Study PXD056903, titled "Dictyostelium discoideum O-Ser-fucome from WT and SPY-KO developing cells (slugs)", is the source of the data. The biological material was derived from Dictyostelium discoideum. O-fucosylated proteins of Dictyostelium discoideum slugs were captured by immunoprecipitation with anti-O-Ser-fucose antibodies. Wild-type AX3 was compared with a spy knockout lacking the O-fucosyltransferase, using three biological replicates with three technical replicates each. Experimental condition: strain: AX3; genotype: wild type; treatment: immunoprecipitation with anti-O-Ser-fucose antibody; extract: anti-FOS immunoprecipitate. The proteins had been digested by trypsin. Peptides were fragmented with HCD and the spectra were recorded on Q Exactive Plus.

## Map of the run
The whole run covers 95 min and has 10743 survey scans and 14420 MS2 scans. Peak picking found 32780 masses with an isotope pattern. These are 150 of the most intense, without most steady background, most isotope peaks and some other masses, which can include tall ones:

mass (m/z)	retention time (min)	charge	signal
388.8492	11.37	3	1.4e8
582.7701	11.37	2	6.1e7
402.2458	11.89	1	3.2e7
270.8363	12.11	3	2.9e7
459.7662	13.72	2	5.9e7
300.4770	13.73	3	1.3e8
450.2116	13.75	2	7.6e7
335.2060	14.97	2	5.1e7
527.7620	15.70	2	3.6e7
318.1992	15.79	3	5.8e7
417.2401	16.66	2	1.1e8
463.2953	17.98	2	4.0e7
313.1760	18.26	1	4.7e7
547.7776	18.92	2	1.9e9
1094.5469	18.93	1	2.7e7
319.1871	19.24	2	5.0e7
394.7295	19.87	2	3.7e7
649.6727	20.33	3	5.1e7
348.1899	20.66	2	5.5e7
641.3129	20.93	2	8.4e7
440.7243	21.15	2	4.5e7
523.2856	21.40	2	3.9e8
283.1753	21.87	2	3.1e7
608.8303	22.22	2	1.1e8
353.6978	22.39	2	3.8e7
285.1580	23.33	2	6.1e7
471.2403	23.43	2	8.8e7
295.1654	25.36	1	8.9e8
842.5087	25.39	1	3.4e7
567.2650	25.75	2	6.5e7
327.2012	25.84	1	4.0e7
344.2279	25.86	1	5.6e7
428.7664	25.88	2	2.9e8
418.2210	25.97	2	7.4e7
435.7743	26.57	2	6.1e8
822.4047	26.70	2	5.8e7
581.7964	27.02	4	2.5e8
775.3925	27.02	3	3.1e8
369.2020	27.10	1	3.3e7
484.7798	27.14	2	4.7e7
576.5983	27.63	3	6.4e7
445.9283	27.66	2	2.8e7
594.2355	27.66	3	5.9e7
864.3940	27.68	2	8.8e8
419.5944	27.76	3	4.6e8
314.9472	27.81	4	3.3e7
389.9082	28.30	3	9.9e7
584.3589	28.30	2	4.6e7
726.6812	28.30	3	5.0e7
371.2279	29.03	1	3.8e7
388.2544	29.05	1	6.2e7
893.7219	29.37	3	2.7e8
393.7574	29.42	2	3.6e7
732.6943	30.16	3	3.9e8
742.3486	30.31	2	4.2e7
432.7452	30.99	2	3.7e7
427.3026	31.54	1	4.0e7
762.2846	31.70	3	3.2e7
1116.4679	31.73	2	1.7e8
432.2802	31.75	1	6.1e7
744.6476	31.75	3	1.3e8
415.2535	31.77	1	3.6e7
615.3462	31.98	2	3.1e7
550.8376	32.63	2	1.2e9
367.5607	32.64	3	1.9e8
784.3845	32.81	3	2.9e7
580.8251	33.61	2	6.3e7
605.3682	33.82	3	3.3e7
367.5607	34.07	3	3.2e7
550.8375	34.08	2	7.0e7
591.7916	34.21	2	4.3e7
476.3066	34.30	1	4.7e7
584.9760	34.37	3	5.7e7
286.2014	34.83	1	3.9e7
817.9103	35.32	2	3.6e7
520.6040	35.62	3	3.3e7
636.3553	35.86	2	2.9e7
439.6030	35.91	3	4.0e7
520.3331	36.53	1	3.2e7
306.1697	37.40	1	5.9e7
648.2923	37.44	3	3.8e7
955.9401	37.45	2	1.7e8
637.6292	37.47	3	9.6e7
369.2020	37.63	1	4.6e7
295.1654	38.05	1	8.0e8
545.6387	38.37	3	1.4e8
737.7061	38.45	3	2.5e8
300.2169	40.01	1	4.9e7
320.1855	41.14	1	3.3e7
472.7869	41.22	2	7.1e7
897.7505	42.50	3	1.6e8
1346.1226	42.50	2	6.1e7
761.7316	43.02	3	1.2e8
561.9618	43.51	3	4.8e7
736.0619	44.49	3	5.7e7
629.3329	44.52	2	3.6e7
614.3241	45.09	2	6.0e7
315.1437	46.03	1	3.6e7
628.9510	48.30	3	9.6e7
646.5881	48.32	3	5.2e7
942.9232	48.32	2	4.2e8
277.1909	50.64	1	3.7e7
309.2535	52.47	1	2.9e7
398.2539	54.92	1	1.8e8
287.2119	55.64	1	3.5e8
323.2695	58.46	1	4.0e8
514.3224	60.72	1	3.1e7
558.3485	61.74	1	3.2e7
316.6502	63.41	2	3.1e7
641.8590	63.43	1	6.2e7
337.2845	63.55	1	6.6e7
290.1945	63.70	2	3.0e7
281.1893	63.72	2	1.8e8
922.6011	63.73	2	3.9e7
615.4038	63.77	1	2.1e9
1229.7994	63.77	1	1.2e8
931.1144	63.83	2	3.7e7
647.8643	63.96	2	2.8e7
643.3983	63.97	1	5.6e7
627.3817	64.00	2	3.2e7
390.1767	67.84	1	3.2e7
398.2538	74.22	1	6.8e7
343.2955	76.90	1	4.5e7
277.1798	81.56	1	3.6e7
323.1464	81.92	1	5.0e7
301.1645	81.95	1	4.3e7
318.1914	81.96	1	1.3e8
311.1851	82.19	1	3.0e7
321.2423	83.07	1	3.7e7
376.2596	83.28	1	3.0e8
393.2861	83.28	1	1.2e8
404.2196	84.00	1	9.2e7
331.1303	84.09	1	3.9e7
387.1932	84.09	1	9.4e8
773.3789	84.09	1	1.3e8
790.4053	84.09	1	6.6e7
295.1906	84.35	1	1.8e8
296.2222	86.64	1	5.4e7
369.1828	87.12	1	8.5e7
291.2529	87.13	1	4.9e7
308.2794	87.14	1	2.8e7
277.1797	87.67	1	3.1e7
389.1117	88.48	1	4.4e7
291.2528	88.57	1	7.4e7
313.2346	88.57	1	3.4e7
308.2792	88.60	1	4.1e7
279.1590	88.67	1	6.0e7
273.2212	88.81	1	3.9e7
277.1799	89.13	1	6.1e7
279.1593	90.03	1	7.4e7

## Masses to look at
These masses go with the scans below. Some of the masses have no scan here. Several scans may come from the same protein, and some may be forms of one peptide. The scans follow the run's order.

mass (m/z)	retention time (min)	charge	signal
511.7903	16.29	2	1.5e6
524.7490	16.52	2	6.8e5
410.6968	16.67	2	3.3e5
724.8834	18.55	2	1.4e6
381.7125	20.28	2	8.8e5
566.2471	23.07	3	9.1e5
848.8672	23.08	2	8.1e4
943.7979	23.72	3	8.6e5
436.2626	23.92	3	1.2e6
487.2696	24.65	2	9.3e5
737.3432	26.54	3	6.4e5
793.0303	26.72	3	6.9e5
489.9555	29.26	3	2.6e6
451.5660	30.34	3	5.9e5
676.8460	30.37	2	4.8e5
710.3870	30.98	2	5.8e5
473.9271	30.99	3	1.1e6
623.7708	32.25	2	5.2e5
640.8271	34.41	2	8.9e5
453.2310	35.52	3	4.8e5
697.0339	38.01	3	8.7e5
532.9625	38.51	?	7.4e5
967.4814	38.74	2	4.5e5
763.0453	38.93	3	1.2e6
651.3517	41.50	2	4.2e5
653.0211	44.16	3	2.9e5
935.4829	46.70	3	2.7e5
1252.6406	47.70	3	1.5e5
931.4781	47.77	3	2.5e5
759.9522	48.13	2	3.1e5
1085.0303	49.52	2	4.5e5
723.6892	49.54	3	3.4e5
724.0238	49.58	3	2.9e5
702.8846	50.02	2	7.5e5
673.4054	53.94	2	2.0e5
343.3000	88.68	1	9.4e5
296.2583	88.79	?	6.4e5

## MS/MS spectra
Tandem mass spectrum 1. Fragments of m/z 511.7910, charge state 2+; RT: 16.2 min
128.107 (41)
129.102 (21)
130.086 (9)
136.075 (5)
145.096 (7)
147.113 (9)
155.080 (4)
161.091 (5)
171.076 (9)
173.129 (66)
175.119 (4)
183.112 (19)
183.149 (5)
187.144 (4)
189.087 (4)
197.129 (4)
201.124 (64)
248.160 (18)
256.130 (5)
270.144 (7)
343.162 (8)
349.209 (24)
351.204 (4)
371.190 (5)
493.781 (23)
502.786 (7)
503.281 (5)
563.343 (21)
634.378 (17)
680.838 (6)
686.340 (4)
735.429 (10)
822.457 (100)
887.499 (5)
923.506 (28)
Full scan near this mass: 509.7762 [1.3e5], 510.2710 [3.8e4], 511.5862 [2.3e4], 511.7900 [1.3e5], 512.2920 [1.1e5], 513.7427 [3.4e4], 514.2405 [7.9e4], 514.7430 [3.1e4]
Best candidate: VTSTATITTK
Assignment confidence: secure, 99%
Source protein: Paxillin-B (paxB, Q8MML5)
Fragment assignments: 147.113: y1, 248.160: y2, 349.209: y3, 563.343: y5, 634.378: y6, 735.429: y7, 822.457: y8, 923.506: y9, 201.124: b2, 129.102: y1-H2O, 130.086: y1-NH3, 183.112: b2-H2O, 270.144: b3-H2O, 371.190: b4-H2O, 173.129: a2, 502.786: precursor-H2O^2+, 503.281: precursor-NH3^2+, 161.091: int. TS-CO, 171.076: int. TS-H2O, 189.087: int. TS

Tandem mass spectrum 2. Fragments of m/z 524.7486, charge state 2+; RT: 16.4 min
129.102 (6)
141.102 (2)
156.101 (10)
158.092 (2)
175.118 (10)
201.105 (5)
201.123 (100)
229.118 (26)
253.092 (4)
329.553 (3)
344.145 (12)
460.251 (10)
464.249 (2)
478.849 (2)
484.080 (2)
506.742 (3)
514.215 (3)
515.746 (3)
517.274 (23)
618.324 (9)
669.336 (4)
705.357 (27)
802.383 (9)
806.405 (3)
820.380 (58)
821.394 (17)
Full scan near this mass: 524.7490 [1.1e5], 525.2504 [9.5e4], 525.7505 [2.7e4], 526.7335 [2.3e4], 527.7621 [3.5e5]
Best candidate: DIDSTGPTSR
Assignment confidence: secure, 99%
Source protein: Paxillin-B (paxB, Q8MML5)
Fragment assignments: 175.118: y1, 460.251: y4, 517.274: y5, 618.324: y6, 705.357: y7, 820.380: y8, 229.118: b2, 344.145: b3, 158.092: y1-NH3, 514.215: b5-H2O, 201.123: a2, 515.746: precursor-H2O^2+

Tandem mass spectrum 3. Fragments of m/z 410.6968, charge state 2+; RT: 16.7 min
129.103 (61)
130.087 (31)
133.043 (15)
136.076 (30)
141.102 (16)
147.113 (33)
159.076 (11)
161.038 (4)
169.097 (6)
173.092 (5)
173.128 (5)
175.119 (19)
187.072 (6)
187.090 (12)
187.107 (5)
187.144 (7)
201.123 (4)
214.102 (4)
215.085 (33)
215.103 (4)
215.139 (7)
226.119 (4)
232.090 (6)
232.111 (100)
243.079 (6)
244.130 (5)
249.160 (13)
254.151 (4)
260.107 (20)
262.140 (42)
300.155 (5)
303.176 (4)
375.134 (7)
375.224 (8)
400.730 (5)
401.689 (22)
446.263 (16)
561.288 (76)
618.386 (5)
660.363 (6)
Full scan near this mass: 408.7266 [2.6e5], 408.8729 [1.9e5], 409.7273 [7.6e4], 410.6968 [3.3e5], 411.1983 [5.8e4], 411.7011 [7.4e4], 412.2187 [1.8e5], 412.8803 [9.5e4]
Best candidate: C(cam)VDALDK
Assignment confidence: secure, 99%
Source protein: Paxillin-B (paxB, Q8MML5)
Fragment assignments: 147.113: y1, 262.140: y2, 375.224: y3, 446.263: y4, 561.288: y5, 660.363: y6, 260.107: b2, 375.134: b3, 129.103: y1-H2O, 130.087: y1-NH3, 244.130: y2-H2O, 133.043: a1, 232.111: a2, 401.689: precursor-H2O^2+, 159.076: int. DA-CO, 187.072: int. DA, 187.107: int. VD-CO, 215.103: int. VD, 300.155: int. DAL

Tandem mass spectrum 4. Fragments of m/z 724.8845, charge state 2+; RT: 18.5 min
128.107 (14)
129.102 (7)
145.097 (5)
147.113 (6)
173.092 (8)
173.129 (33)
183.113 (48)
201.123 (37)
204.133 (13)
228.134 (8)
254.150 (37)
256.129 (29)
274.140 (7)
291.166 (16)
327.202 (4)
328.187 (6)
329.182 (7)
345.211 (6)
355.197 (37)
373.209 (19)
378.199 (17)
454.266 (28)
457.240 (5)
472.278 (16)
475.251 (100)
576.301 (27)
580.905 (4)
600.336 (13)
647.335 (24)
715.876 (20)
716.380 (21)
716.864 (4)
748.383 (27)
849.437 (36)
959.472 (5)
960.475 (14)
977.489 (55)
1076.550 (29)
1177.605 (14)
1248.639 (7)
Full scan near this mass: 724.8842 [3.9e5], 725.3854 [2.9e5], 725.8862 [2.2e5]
Best candidate: VTATVQTTATPSSGK
Assignment confidence: secure, 99%
Source protein: Paxillin-B (paxB, Q8MML5)
Fragment assignments: 147.113: y1, 204.133: y2, 291.166: y3, 378.199: y4, 475.251: y5, 576.301: y6, 647.335: y7, 748.383: y8, 849.437: y9, 977.489: y10, 1076.550: y11, 1177.605: y12, 1248.639: y13, 201.123: b2, 373.209: b4, 472.278: b5, 600.336: b6, 129.102: y1-H2O, 274.140: y3-NH3, 457.240: y5-H2O, 959.472: y10-H2O, 960.475: y10-NH3, 183.113: b2-H2O, 254.150: b3-H2O, 355.197: b4-H2O, 454.266: b5-H2O, 173.129: a2, 345.211: a4, 715.876: precursor-H2O^2+, 145.097: int. TA-CO, 173.092: int. TA, 228.134: int. VQ, 329.182: int. TVQ, 716.380: precursor-H2O^2+ iso1

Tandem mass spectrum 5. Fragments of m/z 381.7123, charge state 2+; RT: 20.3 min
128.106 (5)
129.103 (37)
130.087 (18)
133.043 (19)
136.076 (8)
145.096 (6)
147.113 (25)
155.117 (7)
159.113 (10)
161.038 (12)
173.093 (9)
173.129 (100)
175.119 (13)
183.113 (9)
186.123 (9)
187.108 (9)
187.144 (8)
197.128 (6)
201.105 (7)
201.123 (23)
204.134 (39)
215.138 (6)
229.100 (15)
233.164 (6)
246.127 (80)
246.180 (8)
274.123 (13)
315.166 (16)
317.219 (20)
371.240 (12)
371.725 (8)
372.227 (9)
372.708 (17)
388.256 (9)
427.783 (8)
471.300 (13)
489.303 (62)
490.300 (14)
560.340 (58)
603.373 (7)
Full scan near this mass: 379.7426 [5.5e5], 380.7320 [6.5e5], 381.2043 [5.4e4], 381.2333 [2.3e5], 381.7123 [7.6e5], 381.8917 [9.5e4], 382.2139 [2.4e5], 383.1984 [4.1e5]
Best candidate: C(cam)ITALGK
Assignment confidence: secure, 99%
Source protein: Paxillin-B (paxB, Q8MML5)
Fragment assignments: 147.113: y1, 204.134: y2, 317.219: y3, 388.256: y4, 489.303: y5, 274.123: b2, 129.103: y1-H2O, 130.087: y1-NH3, 186.123: y2-H2O, 187.108: y2-NH3, 133.043: a1, 246.127: a2, 372.708: precursor-H2O^2+, 145.096: int. TA-CO, 173.093: int. TA, 187.144: int. IT-CO, 197.128: int. IT-H2O, 215.138: int. IT

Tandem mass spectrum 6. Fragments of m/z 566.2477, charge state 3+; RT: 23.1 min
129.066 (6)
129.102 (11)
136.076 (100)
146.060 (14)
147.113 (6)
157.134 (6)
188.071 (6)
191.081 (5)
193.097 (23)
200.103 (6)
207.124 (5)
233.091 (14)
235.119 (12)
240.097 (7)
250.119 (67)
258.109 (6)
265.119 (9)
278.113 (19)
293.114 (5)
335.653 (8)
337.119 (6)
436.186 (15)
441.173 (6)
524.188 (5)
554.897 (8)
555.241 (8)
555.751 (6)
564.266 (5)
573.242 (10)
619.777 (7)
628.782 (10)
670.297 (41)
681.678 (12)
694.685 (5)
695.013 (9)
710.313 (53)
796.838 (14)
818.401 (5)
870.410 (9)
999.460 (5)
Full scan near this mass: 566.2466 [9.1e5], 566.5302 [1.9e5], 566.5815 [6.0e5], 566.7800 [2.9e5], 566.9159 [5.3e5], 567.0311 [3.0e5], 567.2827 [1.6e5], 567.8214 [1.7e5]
Best candidate: NYYEQESLPHC(cam)EK
Assignment confidence: secure, 99%
Source protein: Paxillin-B (paxB, Q8MML5)
Fragment assignments: 147.113: y1, 436.186: y3, 573.242: y4, 670.297: y5, 335.653: y5^2+, 870.410: y7, 999.460: y8, 564.266: y9^2+, 628.782: y10^2+, 710.313: y11^2+, 278.113: b2, 441.173: b3, 129.102: y1-H2O, 555.751: y9-NH3^2+, 619.777: y10-H2O^2+, 250.119: a2, 207.124: int. PH-CO, 235.119: int. PH, 240.097: int. EQ-H2O, 258.109: int. EQ, 265.119: int. YE-CO, 293.114: int. YE, 524.188: int. PHC(cam)E, 136.076: immonium Y

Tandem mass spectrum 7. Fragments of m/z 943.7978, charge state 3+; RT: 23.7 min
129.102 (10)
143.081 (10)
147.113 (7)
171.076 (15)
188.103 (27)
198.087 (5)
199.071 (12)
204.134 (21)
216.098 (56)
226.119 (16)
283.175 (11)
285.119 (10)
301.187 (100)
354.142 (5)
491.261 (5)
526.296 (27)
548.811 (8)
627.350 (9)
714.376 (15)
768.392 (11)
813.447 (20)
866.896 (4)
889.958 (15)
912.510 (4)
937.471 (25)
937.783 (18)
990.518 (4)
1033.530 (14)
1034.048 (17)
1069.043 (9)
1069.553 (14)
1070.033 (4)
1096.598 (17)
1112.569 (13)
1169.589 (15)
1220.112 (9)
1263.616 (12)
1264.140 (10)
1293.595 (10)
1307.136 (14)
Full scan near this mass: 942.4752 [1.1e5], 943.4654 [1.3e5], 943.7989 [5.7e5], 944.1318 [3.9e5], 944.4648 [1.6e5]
Best candidate: NTSSTNSASSLSRPNNNPSVVSTPQPGK isolated at M+1
Assignment confidence: secure, 99%
Source protein: Paxillin-B (paxB, Q8MML5)
Fragment assignments: 147.113: y1, 204.134: y2, 301.187: y3, 526.296: y5, 627.350: y6, 714.376: y7, 813.447: y8, 912.510: y9, 1096.598: y11, 548.811: y11^2+, 768.392: y15^2+, 889.958: y17^2+, 1033.530: y20^2+, 1069.043: y21^2+, 1112.569: y22^2+, 1169.589: y23^2+, 1220.112: y24^2+, 1263.616: y25^2+, 1307.136: y26^2+, 216.098: b2, 1293.595: b13, 866.896: b17^2+, 129.102: y1-H2O, 283.175: y3-H2O, 198.087: b2-H2O, 199.071: b2-NH3, 285.119: b3-H2O, 188.103: a2, 937.471: precursor-H2O^3+, 937.783: precursor-NH3^3+, 226.119: int. PQ, 1069.553: y21^2+ iso1

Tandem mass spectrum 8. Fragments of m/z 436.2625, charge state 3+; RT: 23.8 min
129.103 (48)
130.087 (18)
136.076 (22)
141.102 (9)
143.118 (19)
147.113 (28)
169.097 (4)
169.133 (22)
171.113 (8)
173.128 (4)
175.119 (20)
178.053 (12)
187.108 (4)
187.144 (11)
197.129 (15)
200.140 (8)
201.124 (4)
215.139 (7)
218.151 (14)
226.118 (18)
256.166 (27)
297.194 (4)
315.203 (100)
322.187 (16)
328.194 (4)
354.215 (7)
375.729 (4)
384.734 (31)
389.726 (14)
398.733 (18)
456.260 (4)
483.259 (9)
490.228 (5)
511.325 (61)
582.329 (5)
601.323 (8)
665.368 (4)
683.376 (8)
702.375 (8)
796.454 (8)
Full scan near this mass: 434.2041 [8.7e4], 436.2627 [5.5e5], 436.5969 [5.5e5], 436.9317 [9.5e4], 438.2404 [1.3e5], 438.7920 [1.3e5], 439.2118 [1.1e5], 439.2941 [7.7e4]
Best candidate: PQKEVTIPVPAK
Assignment confidence: secure, 99%
Source protein: 26S proteasome non-ATPase regulatory subunit 2 (psmD2, Q54BC6)
Fragment assignments: 147.113: y1, 218.151: y2, 315.203: y3, 511.325: y5, 256.166: y5^2+, 226.118: b2, 354.215: b3, 483.259: b4, 582.329: b5, 683.376: b6, 796.454: b7, 398.733: b7^2+, 129.103: y1-H2O, 130.087: y1-NH3, 200.140: y2-H2O, 201.124: y2-NH3, 297.194: y3-H2O, 169.097: b3-NH3^2+, 665.368: b6-H2O, 389.726: b7-H2O^2+, 169.133: int. PV-CO, 187.144: int. TI-CO, 197.129: int. PV, 215.139: int. TI

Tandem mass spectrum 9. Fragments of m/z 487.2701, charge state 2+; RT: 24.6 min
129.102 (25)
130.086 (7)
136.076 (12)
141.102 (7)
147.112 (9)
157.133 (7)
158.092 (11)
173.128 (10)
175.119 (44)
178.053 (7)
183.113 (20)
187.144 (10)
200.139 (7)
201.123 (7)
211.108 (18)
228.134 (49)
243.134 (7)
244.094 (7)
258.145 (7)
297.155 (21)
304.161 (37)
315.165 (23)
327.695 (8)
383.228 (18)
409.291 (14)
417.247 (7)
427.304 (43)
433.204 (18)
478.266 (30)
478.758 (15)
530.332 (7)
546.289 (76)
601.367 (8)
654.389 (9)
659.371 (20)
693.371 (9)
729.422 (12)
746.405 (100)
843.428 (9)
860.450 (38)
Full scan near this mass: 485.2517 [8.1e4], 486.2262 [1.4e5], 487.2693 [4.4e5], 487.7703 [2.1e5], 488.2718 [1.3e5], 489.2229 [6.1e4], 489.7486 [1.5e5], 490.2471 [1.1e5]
Best candidate: INSIIEER
Assignment confidence: secure, 99%
Source protein: Uncharacterized protein (DDB_G0270090, Q55CE8)
Fragment assignments: 175.119: y1, 304.161: y2, 433.204: y3, 546.289: y4, 659.371: y5, 746.405: y6, 860.450: y7, 228.134: b2, 315.165: b3, 158.092: y1-NH3, 843.428: y7-NH3, 211.108: b2-NH3, 297.155: b3-H2O, 200.139: a2, 478.266: precursor-H2O^2+, 478.758: precursor-NH3^2+, 173.128: int. SI-CO, 183.113: int. SI-H2O, 201.123: int. SI, 243.134: int. IE

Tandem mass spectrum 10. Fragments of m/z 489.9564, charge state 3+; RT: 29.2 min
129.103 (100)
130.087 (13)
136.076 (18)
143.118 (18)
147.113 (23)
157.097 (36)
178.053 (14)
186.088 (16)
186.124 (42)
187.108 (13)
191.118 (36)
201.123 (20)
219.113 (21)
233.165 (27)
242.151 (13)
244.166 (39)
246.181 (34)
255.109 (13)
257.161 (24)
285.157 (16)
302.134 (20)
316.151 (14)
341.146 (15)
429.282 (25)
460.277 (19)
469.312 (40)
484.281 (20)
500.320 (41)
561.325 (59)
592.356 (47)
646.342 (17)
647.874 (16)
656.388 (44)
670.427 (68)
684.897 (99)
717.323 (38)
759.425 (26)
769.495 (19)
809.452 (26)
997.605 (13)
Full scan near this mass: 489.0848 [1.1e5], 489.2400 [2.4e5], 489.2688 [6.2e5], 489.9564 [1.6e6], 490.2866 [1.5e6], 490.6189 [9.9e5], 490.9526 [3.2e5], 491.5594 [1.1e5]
Best candidate: VGQSVDIVGLAGKPK
Assignment confidence: secure, 99%
Source protein: 26S proteasome non-ATPase regulatory subunit 2 (psmD2, Q54BC6)
Fragment assignments: 147.113: y1, 244.166: y2, 429.282: y4, 500.320: y5, 670.427: y7, 769.495: y8, 997.605: y10, 592.356: y12^2+, 656.388: y13^2+, 684.897: y14^2+, 157.097: b2, 285.157: b3, 130.087: y1-NH3, 242.151: y5-NH3^2+, 647.874: y13-NH3^2+, 129.103: a2, 257.161: a3, 484.281: precursor-NH3^3+, 186.088: int. GQ, 186.124: int. GK, 187.108: int. SV, 302.134: int. SVD
Looks chimeric with: KVQIPENVTVDVK, charge 3, m/z 490.28; its peaks: 246.181: y2, 460.277: y4, 469.312: b4, 561.325: y5, 809.452: b7

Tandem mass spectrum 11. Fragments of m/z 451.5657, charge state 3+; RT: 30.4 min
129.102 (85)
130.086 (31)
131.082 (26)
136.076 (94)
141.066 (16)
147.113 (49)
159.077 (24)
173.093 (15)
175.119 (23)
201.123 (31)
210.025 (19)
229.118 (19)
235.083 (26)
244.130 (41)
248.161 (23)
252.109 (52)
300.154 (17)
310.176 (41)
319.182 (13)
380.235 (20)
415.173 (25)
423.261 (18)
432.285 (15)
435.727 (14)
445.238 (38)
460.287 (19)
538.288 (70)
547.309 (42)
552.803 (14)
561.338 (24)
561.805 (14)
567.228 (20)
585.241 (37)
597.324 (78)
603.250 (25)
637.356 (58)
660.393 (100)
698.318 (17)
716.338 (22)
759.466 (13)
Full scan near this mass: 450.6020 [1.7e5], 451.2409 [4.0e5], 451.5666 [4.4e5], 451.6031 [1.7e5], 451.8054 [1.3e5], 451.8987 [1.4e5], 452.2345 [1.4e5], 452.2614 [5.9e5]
Best candidate: NHYSTLVDIYK
Assignment confidence: secure, 99%
Source protein: 26S proteasome non-ATPase regulatory subunit 2 (psmD2, Q54BC6)
Fragment assignments: 147.113: y1, 310.176: y2, 423.261: y3, 538.288: y4, 637.356: y5, 319.182: y5^2+, 252.109: b2, 415.173: b3, 603.250: b5, 716.338: b6, 129.102: y1-H2O, 130.086: y1-NH3, 235.083: b2-NH3, 585.241: b5-H2O, 201.123: int. DI-CO, 229.118: int. DI, 136.076: immonium Y
Looks chimeric with: SGVIDALTK, charge 2, m/z 452.26; its peaks: 244.130: b3, 248.161: y2, 432.285: y4, 547.309: y5, 660.393: y6, 759.466: y7

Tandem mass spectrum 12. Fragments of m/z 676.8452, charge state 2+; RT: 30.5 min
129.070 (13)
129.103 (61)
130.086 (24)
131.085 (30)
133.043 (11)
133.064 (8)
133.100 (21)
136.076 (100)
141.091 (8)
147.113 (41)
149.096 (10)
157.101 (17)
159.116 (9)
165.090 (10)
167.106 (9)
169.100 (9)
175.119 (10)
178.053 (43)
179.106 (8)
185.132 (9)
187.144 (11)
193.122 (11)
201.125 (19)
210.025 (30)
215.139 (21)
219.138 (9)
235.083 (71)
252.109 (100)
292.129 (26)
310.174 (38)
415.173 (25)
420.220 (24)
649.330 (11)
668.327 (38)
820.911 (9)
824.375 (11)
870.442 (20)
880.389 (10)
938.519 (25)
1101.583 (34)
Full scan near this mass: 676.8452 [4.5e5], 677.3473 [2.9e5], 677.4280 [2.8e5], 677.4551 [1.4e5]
Same neutral mass as scan 11, in a different charge state and at about the same time. Shared peaks include that scan's b2, b3, y1 and y2.
Best candidate: NHYSTLVDIYK
Assignment confidence: probable, 90%
Source protein: 26S proteasome non-ATPase regulatory subunit 2 (psmD2, Q54BC6)
Fragment assignments: 147.113: y1, 310.174: y2, 938.519: y8, 1101.583: y9, 252.109: b2, 415.173: b3, 129.103: y1-H2O, 130.086: y1-NH3, 235.083: b2-NH3, 668.327: precursor-NH3^2+, 187.144: int. TL-CO, 215.139: int. TL, 136.076: immonium Y

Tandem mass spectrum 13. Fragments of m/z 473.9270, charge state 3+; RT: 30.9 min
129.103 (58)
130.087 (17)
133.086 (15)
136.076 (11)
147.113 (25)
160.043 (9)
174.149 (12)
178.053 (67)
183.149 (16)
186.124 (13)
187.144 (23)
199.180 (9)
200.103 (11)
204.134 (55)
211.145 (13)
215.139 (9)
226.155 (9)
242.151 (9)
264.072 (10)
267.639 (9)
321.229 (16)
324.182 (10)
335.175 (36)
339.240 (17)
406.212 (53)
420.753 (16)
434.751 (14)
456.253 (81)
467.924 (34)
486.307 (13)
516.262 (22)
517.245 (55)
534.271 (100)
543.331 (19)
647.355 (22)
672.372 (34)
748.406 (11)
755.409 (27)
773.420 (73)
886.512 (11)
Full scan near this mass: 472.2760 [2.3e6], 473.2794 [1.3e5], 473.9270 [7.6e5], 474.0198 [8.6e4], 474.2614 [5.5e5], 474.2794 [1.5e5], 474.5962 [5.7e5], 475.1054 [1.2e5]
Best candidate: KPIFGETIQAMGK
Assignment confidence: secure, 99%
Source protein: Paxillin-B (paxB, Q8MML5)
Fragment assignments: 147.113: y1, 204.134: y2, 335.175: y3, 406.212: y4, 534.271: y5, 267.639: y5^2+, 647.355: y6, 324.182: y6^2+, 748.406: y7, 226.155: b2, 339.240: b3, 486.307: b4, 543.331: b5, 672.372: b6, 773.420: b7, 886.512: b8, 129.103: y1-H2O, 130.087: y1-NH3, 186.124: y2-H2O, 517.245: y5-NH3, 321.229: b3-H2O, 755.409: b7-H2O, 434.751: b8-H2O^2+, 467.924: precursor-H2O^3+, 183.149: int. PI-CO, 187.144: int. TI-CO, 200.103: int. QA, 211.145: int. PI, 215.139: int. TI, 242.151: int. IQ

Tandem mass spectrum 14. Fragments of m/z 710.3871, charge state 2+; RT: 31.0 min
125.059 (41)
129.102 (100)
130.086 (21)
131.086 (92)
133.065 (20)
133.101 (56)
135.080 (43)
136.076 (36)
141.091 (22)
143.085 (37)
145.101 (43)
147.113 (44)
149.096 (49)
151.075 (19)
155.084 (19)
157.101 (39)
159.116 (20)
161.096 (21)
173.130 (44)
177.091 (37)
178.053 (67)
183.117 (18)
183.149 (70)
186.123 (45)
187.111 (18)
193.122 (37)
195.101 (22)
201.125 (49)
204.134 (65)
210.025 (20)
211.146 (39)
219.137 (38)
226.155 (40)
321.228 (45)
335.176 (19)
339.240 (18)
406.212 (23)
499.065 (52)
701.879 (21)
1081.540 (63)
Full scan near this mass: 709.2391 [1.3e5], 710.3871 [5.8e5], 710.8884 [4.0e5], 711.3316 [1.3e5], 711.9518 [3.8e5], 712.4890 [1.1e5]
Same neutral mass as scan 13, at another charge and at about the same time. Shared peaks include that scan's b2, b3, y1, y2, y3 and y4.
Best candidate: KPIFGETIQAMGK
Assignment confidence: secure, 99%
Source protein: Paxillin-B (paxB, Q8MML5)
Fragment assignments: 147.113: y1, 204.134: y2, 335.176: y3, 406.212: y4, 1081.540: y10, 226.155: b2, 339.240: b3, 129.102: y1-H2O, 130.086: y1-NH3, 186.123: y2-H2O, 187.111: y2-NH3, 321.228: b3-H2O, 701.879: precursor-NH3^2+

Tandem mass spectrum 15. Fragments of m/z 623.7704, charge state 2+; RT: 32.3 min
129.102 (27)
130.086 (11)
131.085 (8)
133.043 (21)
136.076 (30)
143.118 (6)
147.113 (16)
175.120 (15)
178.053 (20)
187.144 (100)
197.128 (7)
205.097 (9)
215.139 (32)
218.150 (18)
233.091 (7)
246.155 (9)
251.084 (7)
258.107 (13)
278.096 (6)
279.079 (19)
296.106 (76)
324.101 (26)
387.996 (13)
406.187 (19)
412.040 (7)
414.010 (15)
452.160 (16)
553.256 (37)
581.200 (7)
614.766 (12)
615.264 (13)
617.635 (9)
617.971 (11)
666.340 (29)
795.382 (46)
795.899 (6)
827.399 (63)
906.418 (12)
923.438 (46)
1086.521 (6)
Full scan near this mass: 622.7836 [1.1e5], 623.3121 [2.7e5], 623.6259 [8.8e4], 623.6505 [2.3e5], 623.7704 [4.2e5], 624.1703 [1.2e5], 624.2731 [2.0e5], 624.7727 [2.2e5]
Best candidate: C(cam)YQELFC(cam)AR
Assignment confidence: secure, 99%
Source protein: Paxillin-B (paxB, Q8MML5)
Fragment assignments: 175.120: y1, 246.155: y2, 406.187: y3, 553.256: y4, 666.340: y5, 795.382: y6, 923.438: y7, 324.101: b2, 452.160: b3, 581.200: b4, 906.418: y7-NH3, 133.043: a1, 296.106: a2, 614.766: precursor-H2O^2+, 615.264: precursor-NH3^2+, 258.107: int. QE, 136.076: immonium Y

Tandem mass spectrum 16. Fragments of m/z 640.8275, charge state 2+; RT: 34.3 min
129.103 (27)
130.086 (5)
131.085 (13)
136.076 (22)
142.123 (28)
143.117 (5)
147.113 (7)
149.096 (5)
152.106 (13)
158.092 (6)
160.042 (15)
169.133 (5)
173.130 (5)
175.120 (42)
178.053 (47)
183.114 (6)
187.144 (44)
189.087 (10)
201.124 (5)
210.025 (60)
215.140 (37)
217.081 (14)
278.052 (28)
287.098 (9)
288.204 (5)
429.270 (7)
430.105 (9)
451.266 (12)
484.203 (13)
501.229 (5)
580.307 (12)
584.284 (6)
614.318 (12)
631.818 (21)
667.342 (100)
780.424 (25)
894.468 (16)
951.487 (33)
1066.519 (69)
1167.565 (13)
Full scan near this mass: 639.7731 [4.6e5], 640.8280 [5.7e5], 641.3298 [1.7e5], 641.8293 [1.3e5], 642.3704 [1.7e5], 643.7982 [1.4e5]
Best candidate: LTDGNISEYIR
Assignment confidence: secure, 99%
Source protein: Ubiquitin-like domain-containing protein (DDB_G0277189, Q86K69)
Fragment assignments: 175.120: y1, 288.204: y2, 451.266: y3, 580.307: y4, 667.342: y5, 780.424: y6, 894.468: y7, 951.487: y8, 1066.519: y9, 1167.565: y10, 584.284: y10^2+, 215.140: b2, 501.229: b5, 614.318: b6, 158.092: y1-NH3, 484.203: b5-NH3, 187.144: a2, 631.818: precursor-H2O^2+, 173.130: int. IS-CO, 183.114: int. IS-H2O, 189.087: int. TD-CO, 201.124: int. IS, 217.081: int. TD, 287.098: int. DGN, 136.076: immonium Y

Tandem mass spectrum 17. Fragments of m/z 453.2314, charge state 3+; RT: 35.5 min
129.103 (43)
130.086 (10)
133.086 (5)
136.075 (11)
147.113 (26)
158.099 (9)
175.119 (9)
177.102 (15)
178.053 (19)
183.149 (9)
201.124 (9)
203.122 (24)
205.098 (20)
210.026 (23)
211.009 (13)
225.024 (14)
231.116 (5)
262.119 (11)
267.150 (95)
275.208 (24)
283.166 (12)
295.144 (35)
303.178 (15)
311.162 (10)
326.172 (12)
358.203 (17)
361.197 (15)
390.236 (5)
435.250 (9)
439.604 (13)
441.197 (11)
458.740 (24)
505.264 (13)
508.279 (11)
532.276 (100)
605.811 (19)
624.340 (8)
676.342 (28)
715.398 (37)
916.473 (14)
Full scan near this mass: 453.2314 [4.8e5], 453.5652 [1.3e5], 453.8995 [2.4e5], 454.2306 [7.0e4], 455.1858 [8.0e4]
Best candidate: FFFGGSPLDDKK
Assignment confidence: secure, 99%
Source protein: Ubiquitin-like domain-containing protein (DDB_G0277189, Q86K69)
Fragment assignments: 147.113: y1, 275.208: y2, 390.236: y3, 505.264: y4, 715.398: y6, 358.203: y6^2+, 916.473: y9, 458.740: y9^2+, 532.276: y10^2+, 605.811: y11^2+, 295.144: b2, 129.103: y1-H2O, 130.086: y1-NH3, 267.150: a2, 177.102: int. FG-CO, 205.098: int. FG, 262.119: int. FGG, 326.172: int. PLD, 441.197: int. PLDD

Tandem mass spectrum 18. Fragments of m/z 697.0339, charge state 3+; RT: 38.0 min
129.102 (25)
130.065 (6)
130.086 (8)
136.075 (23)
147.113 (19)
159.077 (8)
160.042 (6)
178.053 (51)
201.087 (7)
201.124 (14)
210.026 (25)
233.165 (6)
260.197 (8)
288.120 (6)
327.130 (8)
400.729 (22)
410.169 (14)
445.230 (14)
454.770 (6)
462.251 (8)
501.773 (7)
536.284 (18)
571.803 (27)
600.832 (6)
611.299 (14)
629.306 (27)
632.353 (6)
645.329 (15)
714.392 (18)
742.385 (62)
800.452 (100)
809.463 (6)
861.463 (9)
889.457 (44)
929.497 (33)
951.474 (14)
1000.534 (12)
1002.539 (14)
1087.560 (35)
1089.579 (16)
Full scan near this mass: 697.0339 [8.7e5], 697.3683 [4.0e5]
Best candidate: RNEQTIFLSAEPNDTILK
Assignment confidence: secure, 99%
Source protein: Ubiquitin-like domain-containing protein (DDB_G0277189, Q86K69)
Fragment assignments: 147.113: y1, 260.197: y2, 800.452: y7, 400.729: y7^2+, 929.497: y8, 1000.534: y9, 1087.560: y10, 600.832: y11^2+, 629.306: b5, 742.385: b6, 889.457: b7, 445.230: b7^2+, 1002.539: b8, 501.773: b8^2+, 1089.579: b9, 645.329: b11^2+, 129.102: y1-H2O, 130.086: y1-NH3, 536.284: b9-H2O^2+, 571.803: b10-H2O^2+, 714.392: a6, 861.463: a7, 159.077: int. SA, 201.087: int. AE, 201.124: int. LS, 288.120: int. SAE, 327.130: int. PND

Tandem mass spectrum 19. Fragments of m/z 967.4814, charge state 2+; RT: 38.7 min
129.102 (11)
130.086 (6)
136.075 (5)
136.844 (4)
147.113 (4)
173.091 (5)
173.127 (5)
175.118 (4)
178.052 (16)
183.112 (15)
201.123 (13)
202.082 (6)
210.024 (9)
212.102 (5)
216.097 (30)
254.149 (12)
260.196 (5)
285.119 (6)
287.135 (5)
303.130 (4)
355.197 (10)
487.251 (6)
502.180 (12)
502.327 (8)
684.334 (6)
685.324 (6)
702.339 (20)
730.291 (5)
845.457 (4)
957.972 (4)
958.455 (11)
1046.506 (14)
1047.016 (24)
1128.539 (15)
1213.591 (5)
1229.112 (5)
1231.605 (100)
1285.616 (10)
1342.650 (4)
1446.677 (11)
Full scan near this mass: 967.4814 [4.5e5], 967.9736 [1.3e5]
Best candidate: VTATNSQPSSDDLDELLK isolated at M+1
Assignment confidence: probable, 90%
Source protein: Paxillin-B (paxB, Q8MML5)
Fragment assignments: 147.113: y1, 260.196: y2, 502.327: y4, 845.457: y7, 1231.605: y11, 201.123: b2, 487.251: b5, 702.339: b7, 129.102: y1-H2O, 130.086: y1-NH3, 1213.591: y11-H2O, 183.112: b2-H2O, 254.149: b3-H2O, 355.197: b4-H2O, 684.334: b7-H2O, 173.127: a2, 957.972: precursor-H2O^2+, 958.455: precursor-NH3^2+, 173.091: int. TA, 202.082: int. NS, 216.097: int. TN, 285.119: int. TNS-H2O, 287.135: int. ATN, 303.130: int. TNS, 502.180: int. PSSDD

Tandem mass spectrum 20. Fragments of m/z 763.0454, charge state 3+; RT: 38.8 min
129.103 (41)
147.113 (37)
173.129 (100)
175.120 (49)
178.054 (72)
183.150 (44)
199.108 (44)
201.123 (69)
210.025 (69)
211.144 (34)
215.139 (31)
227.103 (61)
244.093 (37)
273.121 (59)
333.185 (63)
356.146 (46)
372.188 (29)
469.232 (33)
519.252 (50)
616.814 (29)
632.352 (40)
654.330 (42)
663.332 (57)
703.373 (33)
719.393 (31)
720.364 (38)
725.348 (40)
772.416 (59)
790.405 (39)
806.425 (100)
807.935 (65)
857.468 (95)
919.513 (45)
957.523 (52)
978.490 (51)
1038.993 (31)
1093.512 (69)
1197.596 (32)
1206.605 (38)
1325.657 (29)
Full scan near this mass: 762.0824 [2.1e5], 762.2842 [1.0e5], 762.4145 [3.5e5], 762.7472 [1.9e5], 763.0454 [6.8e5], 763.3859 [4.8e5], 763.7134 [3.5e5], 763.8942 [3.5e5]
Best candidate: LPEEIFQSHLDSTSAIADSAR
Assignment confidence: secure, 99%
Source protein: 26S proteasome non-ATPase regulatory subunit 2 (psmD2, Q54BC6)
Fragment assignments: 175.120: y1, 333.185: y3, 519.252: y5, 703.373: y7, 790.405: y8, 978.490: y10, 1093.512: y11, 1206.605: y12, 1038.993: y19^2+, 725.348: y20^3+, 211.144: b2, 469.232: b4, 1325.657: y13-H2O, 663.332: y13-H2O^2+, 183.150: a2, 356.146: int. PEE

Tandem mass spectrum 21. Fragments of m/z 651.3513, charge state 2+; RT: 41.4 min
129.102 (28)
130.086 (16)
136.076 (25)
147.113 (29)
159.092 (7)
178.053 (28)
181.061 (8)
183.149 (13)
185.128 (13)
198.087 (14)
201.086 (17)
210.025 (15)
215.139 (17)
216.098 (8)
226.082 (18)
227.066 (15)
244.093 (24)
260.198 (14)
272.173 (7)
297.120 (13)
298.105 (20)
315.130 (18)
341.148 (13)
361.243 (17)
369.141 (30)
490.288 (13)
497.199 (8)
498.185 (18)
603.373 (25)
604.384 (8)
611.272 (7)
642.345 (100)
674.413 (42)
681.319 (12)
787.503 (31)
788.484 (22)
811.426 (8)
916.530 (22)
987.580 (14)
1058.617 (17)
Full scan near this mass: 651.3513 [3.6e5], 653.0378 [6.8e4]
Best candidate: QDAAELALETLK
Assignment confidence: secure, 99%
Source protein: 26S proteasome non-ATPase regulatory subunit 2 (psmD2, Q54BC6)
Fragment assignments: 147.113: y1, 260.198: y2, 361.243: y3, 490.288: y4, 603.373: y5, 674.413: y6, 787.503: y7, 916.530: y8, 987.580: y9, 1058.617: y10, 244.093: b2, 315.130: b3, 129.102: y1-H2O, 130.086: y1-NH3, 226.082: b2-H2O, 227.066: b2-NH3, 297.120: b3-H2O, 298.105: b3-NH3, 369.141: b4-NH3, 497.199: b5-H2O, 498.185: b5-NH3, 611.272: b6-NH3, 681.319: b7-H2O, 216.098: a2, 642.345: precursor-H2O^2+, 185.128: int. LA, 201.086: int. AE, 215.139: int. TL

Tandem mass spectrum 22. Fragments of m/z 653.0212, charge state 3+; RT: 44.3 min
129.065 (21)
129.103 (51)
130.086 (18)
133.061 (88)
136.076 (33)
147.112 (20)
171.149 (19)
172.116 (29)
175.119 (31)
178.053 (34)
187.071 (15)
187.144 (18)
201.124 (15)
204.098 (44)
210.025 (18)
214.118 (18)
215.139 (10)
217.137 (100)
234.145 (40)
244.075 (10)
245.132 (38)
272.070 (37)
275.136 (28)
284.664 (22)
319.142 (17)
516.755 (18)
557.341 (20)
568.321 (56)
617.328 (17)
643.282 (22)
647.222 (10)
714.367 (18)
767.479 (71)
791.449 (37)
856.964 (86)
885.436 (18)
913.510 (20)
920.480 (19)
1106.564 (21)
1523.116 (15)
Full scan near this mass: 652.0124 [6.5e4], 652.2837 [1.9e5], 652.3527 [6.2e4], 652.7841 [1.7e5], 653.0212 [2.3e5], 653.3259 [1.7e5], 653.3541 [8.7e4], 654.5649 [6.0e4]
Best candidate: MLMTLDEDLKPLPVSVR
Assignment confidence: probable, 90%
Source protein: 26S proteasome non-ATPase regulatory subunit 2 (psmD2, Q54BC6)
Fragment assignments: 175.119: y1, 557.341: y5, 767.479: y7, 791.449: y14^2+, 856.964: y15^2+, 913.510: y16^2+, 245.132: b2, 217.137: a2

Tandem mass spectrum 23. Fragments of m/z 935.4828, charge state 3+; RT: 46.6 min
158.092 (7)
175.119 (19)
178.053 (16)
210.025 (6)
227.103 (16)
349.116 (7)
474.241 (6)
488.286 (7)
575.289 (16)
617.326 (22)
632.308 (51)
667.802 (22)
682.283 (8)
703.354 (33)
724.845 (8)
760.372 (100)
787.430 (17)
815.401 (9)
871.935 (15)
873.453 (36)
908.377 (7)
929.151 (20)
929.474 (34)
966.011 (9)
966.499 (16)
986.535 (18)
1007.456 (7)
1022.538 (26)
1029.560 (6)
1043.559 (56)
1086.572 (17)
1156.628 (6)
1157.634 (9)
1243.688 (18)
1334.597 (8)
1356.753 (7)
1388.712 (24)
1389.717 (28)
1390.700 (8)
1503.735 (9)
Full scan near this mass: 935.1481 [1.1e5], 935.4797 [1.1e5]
Best candidate: LSHDNDPEVAQGAILSLGLIGAGTNNAR isolated at M+1
Assignment confidence: secure, 99%
Source protein: 26S proteasome non-ATPase regulatory subunit 2 (psmD2, Q54BC6)
Fragment assignments: 175.119: y1, 474.241: y4, 575.289: y5, 632.308: y6, 703.354: y7, 760.372: y8, 873.453: y9, 986.535: y10, 1043.559: y11, 1156.628: y12, 1243.688: y13, 1356.753: y14, 682.283: b6, 908.377: b8, 1007.456: b9, 1334.597: b13, 667.802: b13^2+, 966.011: b19^2+, 1022.538: b20^2+, 1086.572: b22^2+, 158.092: y1-NH3, 815.401: b16-H2O^2+, 871.935: b17-H2O^2+, 929.151: precursor-H2O^3+, 929.474: precursor-NH3^3+, 227.103: int. PE, 1157.634: y12 iso1

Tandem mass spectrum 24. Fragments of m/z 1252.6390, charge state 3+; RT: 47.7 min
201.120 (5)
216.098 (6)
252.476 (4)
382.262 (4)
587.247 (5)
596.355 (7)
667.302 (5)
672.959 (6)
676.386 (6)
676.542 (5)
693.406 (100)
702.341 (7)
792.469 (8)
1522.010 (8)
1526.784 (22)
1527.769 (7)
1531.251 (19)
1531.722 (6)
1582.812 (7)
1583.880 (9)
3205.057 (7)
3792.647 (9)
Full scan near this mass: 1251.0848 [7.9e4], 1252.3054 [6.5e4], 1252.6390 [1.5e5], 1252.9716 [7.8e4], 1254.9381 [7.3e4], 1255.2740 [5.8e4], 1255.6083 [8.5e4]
Best candidate: VTATNSQPSSDDLDELLKGLSPSTTTTTTVPPPVQR isolated at M+2
Assignment confidence: uncertain, 60%
Other candidates: other [uncertain, 40%]
Source protein: Paxillin-B (paxB, Q8MML5), if the peptide is right
Fragment assignments: 596.355: y5, 693.406: y6, 792.469: y7, 1526.784: y29^2+, 201.120: b2, 702.341: b7, 1531.251: b30^2+, 676.386: y6-NH3, 216.098: int. TN

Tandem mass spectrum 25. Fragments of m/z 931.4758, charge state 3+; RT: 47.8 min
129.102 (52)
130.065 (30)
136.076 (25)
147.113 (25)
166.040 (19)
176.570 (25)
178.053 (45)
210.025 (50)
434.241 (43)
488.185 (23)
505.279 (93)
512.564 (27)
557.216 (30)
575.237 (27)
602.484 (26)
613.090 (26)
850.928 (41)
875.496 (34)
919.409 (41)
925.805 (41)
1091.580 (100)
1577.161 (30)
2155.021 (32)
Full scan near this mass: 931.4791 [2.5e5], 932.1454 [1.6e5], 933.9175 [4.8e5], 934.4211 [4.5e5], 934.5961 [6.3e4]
Best candidate: no reliable match

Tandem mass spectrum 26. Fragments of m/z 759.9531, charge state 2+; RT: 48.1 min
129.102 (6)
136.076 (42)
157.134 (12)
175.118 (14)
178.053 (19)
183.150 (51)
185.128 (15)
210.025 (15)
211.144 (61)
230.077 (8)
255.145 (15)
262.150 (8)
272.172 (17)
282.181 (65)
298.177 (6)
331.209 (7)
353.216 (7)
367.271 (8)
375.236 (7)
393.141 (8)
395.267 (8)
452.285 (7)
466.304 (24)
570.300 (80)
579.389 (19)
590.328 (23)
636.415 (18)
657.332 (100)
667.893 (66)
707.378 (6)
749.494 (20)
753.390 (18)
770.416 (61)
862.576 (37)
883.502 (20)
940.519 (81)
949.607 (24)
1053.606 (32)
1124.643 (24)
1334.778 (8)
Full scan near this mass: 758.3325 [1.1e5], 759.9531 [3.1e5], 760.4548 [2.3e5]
Best candidate: AIPLALGLLSPSNPR
Assignment confidence: secure, 99%
Source protein: 26S proteasome non-ATPase regulatory subunit 2 (psmD2, Q54BC6)
Fragment assignments: 175.118: y1, 272.172: y2, 570.300: y5, 657.332: y6, 770.416: y7, 883.502: y8, 940.519: y9, 1053.606: y10, 1124.643: y11, 1334.778: y13, 667.893: y13^2+, 185.128: b2, 282.181: b3, 395.267: b4, 466.304: b5, 579.389: b6, 636.415: b7, 749.494: b8, 862.576: b9, 949.607: b10, 255.145: y2-NH3, 753.390: y7-NH3, 157.134: a2, 367.271: a4, 183.150: int. IP-CO, 211.144: int. IP, 298.177: int. LSP, 452.285: int. PLALG

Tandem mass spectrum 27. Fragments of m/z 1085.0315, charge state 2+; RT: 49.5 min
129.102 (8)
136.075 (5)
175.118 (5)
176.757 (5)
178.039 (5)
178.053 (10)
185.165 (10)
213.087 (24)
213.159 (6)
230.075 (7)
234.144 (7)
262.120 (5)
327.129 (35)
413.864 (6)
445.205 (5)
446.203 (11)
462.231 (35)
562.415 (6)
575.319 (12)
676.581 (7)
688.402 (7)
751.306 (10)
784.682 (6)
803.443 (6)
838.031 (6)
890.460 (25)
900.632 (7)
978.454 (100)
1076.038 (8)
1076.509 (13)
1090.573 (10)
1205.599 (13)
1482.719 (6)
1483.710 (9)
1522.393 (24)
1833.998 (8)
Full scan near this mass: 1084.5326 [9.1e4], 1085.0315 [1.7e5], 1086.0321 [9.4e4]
Best candidate: IVPDNFNYDSISDIINNSK isolated at M+1
Assignment confidence: secure, 99%
Source protein: 26S proteasome non-ATPase regulatory subunit 2 (psmD2, Q54BC6)
Fragment assignments: 234.144: y2, 462.231: y4, 575.319: y5, 688.402: y6, 890.460: y8, 1090.573: y10, 1205.599: y11, 1482.719: y13, 978.454: y17^2+, 213.159: b2, 129.102: y1-H2O, 445.205: y4-NH3, 185.165: a2, 213.087: int. PD, 230.075: int. DN, 262.120: int. NF, 327.129: int. PDN, 751.306: int. PDNFNY, 136.075: immonium Y

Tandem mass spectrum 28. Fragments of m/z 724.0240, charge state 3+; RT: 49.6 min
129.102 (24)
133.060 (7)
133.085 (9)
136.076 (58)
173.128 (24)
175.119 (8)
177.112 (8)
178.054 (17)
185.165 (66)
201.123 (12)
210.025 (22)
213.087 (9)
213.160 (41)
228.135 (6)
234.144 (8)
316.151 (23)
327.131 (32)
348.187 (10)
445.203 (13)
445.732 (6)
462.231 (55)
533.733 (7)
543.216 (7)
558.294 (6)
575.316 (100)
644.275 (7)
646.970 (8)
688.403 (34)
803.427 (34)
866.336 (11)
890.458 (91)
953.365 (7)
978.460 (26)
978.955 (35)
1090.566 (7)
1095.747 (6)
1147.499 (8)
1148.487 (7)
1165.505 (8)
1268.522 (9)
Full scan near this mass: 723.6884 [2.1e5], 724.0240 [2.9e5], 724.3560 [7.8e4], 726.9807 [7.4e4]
Best candidate: IVPDNFNYDSISDIINNSK isolated at M+2
Assignment confidence: secure, 99%
Source protein: 26S proteasome non-ATPase regulatory subunit 2 (psmD2, Q54BC6)
Fragment assignments: 234.144: y2, 348.187: y3, 462.231: y4, 575.316: y5, 688.403: y6, 803.427: y7, 890.458: y8, 445.732: y8^2+, 1090.566: y10, 978.460: y17^2+, 213.160: b2, 1165.505: b10, 129.102: y1-H2O, 445.203: y4-NH3, 558.294: y5-NH3, 1147.499: b10-H2O, 1148.487: b10-NH3, 185.165: a2, 173.128: int. SI-CO, 201.123: int. SI, 213.087: int. PD, 228.135: int. IN, 316.151: int. DSI, 327.131: int. PDN, 136.076: immonium Y, 978.955: y17^2+ iso1

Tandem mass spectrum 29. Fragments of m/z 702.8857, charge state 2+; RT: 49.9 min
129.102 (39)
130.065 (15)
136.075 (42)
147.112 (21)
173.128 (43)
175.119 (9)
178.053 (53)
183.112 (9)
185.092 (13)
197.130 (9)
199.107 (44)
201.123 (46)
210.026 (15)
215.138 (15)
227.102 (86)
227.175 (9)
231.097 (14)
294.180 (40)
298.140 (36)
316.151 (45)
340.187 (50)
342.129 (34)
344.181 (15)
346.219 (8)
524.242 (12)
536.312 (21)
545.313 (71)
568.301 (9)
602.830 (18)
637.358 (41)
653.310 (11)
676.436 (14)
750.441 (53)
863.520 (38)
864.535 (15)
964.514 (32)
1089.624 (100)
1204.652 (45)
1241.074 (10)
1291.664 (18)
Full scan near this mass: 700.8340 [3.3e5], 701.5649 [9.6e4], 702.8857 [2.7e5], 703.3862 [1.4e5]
Best candidate: ISDPELITEIFK
Assignment confidence: secure, 99%
Source protein: 26S proteasome non-ATPase regulatory subunit 2 (psmD2, Q54BC6)
Fragment assignments: 147.112: y1, 294.180: y2, 536.312: y4, 637.358: y5, 750.441: y6, 863.520: y7, 1089.624: y9, 545.313: y9^2+, 1204.652: y10, 602.830: y10^2+, 1291.664: y11, 201.123: b2, 316.151: b3, 129.102: y1-H2O, 183.112: b2-H2O, 298.140: b3-H2O, 524.242: b5-H2O, 173.128: a2, 197.130: int. IT-H2O, 199.107: int. PE-CO, 215.138: int. IT, 227.102: int. PE, 227.175: int. LI, 231.097: int. TE, 340.187: int. PEL, 342.129: int. DPE, 344.181: int. ITE

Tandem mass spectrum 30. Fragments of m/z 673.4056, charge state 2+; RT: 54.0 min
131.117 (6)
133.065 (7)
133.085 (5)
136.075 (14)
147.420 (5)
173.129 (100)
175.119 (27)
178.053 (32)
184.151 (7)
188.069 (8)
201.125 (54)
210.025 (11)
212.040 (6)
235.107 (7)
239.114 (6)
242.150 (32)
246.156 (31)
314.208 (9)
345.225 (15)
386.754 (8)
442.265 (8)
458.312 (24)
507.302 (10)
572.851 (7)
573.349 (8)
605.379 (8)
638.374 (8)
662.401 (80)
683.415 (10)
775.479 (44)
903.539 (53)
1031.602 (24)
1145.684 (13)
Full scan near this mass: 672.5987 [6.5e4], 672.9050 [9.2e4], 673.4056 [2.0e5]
Best candidate: SILQQLGFLVAR isolated at M+1
Assignment confidence: secure, 99%
Source protein: 26S proteasome non-ATPase regulatory subunit 2 (psmD2, Q54BC6)
Fragment assignments: 175.119: y1, 246.156: y2, 345.225: y3, 458.312: y4, 605.379: y5, 662.401: y6, 775.479: y7, 903.539: y8, 1031.602: y9, 572.851: y10^2+, 201.125: b2, 314.208: b3, 442.265: b4, 683.415: b6, 173.129: a2, 242.150: int. LQ, 573.349: y10^2+ iso1

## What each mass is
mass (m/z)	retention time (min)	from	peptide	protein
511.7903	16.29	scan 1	VTSTATITTK	paxB
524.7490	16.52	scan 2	DIDSTGPTSR	paxB
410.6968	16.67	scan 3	C(cam)VDALDK	paxB
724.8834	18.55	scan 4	VTATVQTTATPSSGK	paxB
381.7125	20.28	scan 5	C(cam)ITALGK	paxB
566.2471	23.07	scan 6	NYYEQESLPHC(cam)EK	paxB
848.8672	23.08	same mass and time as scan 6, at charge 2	NYYEQESLPHC(cam)EK	paxB
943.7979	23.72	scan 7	NTSSTNSASSLSRPNNNPSVVSTPQPGK isolated at M+1	paxB
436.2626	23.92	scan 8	PQKEVTIPVPAK	psmD2
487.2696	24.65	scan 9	INSIIEER	Uncharacterized protein (Q55CE8)
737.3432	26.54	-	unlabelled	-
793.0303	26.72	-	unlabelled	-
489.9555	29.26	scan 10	VGQSVDIVGLAGKPK	psmD2
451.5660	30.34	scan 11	NHYSTLVDIYK	psmD2
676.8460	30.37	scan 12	NHYSTLVDIYK	psmD2
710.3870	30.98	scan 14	KPIFGETIQAMGK	paxB
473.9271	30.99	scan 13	KPIFGETIQAMGK	paxB
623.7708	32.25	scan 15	C(cam)YQELFC(cam)AR	paxB
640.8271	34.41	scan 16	LTDGNISEYIR	Ubiquitin-like domain-containing protein (Q86K69)
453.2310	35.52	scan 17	FFFGGSPLDDKK	Ubiquitin-like domain-containing protein (Q86K69)
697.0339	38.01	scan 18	RNEQTIFLSAEPNDTILK	Ubiquitin-like domain-containing protein (Q86K69)
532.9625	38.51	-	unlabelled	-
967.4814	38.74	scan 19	VTATNSQPSSDDLDELLK isolated at M+1	paxB
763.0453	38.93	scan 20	LPEEIFQSHLDSTSAIADSAR	psmD2
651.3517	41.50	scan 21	QDAAELALETLK	psmD2
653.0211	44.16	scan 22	MLMTLDEDLKPLPVSVR	psmD2
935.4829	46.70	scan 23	LSHDNDPEVAQGAILSLGLIGAGTNNAR isolated at M+1	psmD2
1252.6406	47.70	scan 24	VTATNSQPSSDDLDELLKGLSPSTTTTTTVPPPVQR isolated at M+2 (uncertain)	paxB, if the peptide is right
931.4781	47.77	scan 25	unlabelled	-
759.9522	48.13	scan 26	AIPLALGLLSPSNPR	psmD2
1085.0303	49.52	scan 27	IVPDNFNYDSISDIINNSK isolated at M+1	psmD2
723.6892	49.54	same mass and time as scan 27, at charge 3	IVPDNFNYDSISDIINNSK isolated at M+1	psmD2
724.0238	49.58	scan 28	IVPDNFNYDSISDIINNSK isolated at M+2	psmD2
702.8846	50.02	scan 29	ISDPELITEIFK	psmD2
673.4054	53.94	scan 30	SILQQLGFLVAR isolated at M+1	psmD2
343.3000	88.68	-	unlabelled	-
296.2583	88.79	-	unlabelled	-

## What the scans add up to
- Scans 1, 2, 3, 4, 5, 6, 7, 13, 14, 15 and 19: 10 peptides of Paxillin-B (paxB, Q8MML5). These scans cover residues 27-41, 150-187, 220-237, 324-333, 341-353, 373-394, 406-412 and 524-530 of its 569 residues. Scan 24 may belong here too.
- Scans 8, 10, 11, 12, 20, 21, 22, 23, 26, 27, 28, 29 and 30: 11 peptides of 26S proteasome non-ATPase regulatory subunit 2 (psmD2, Q54BC6). These scans cover residues 2-13, 111-121, 282-293, 300-311, 314-332, 351-371, 572-583, 666-680, 690-717 and 805-836 of its 893 residues.
- Scans 16, 17 and 18: 3 peptides of Ubiquitin-like domain-containing protein (DDB_G0277189, Q86K69). These scans cover residues 9-26 and 37-59 of its 122 residues.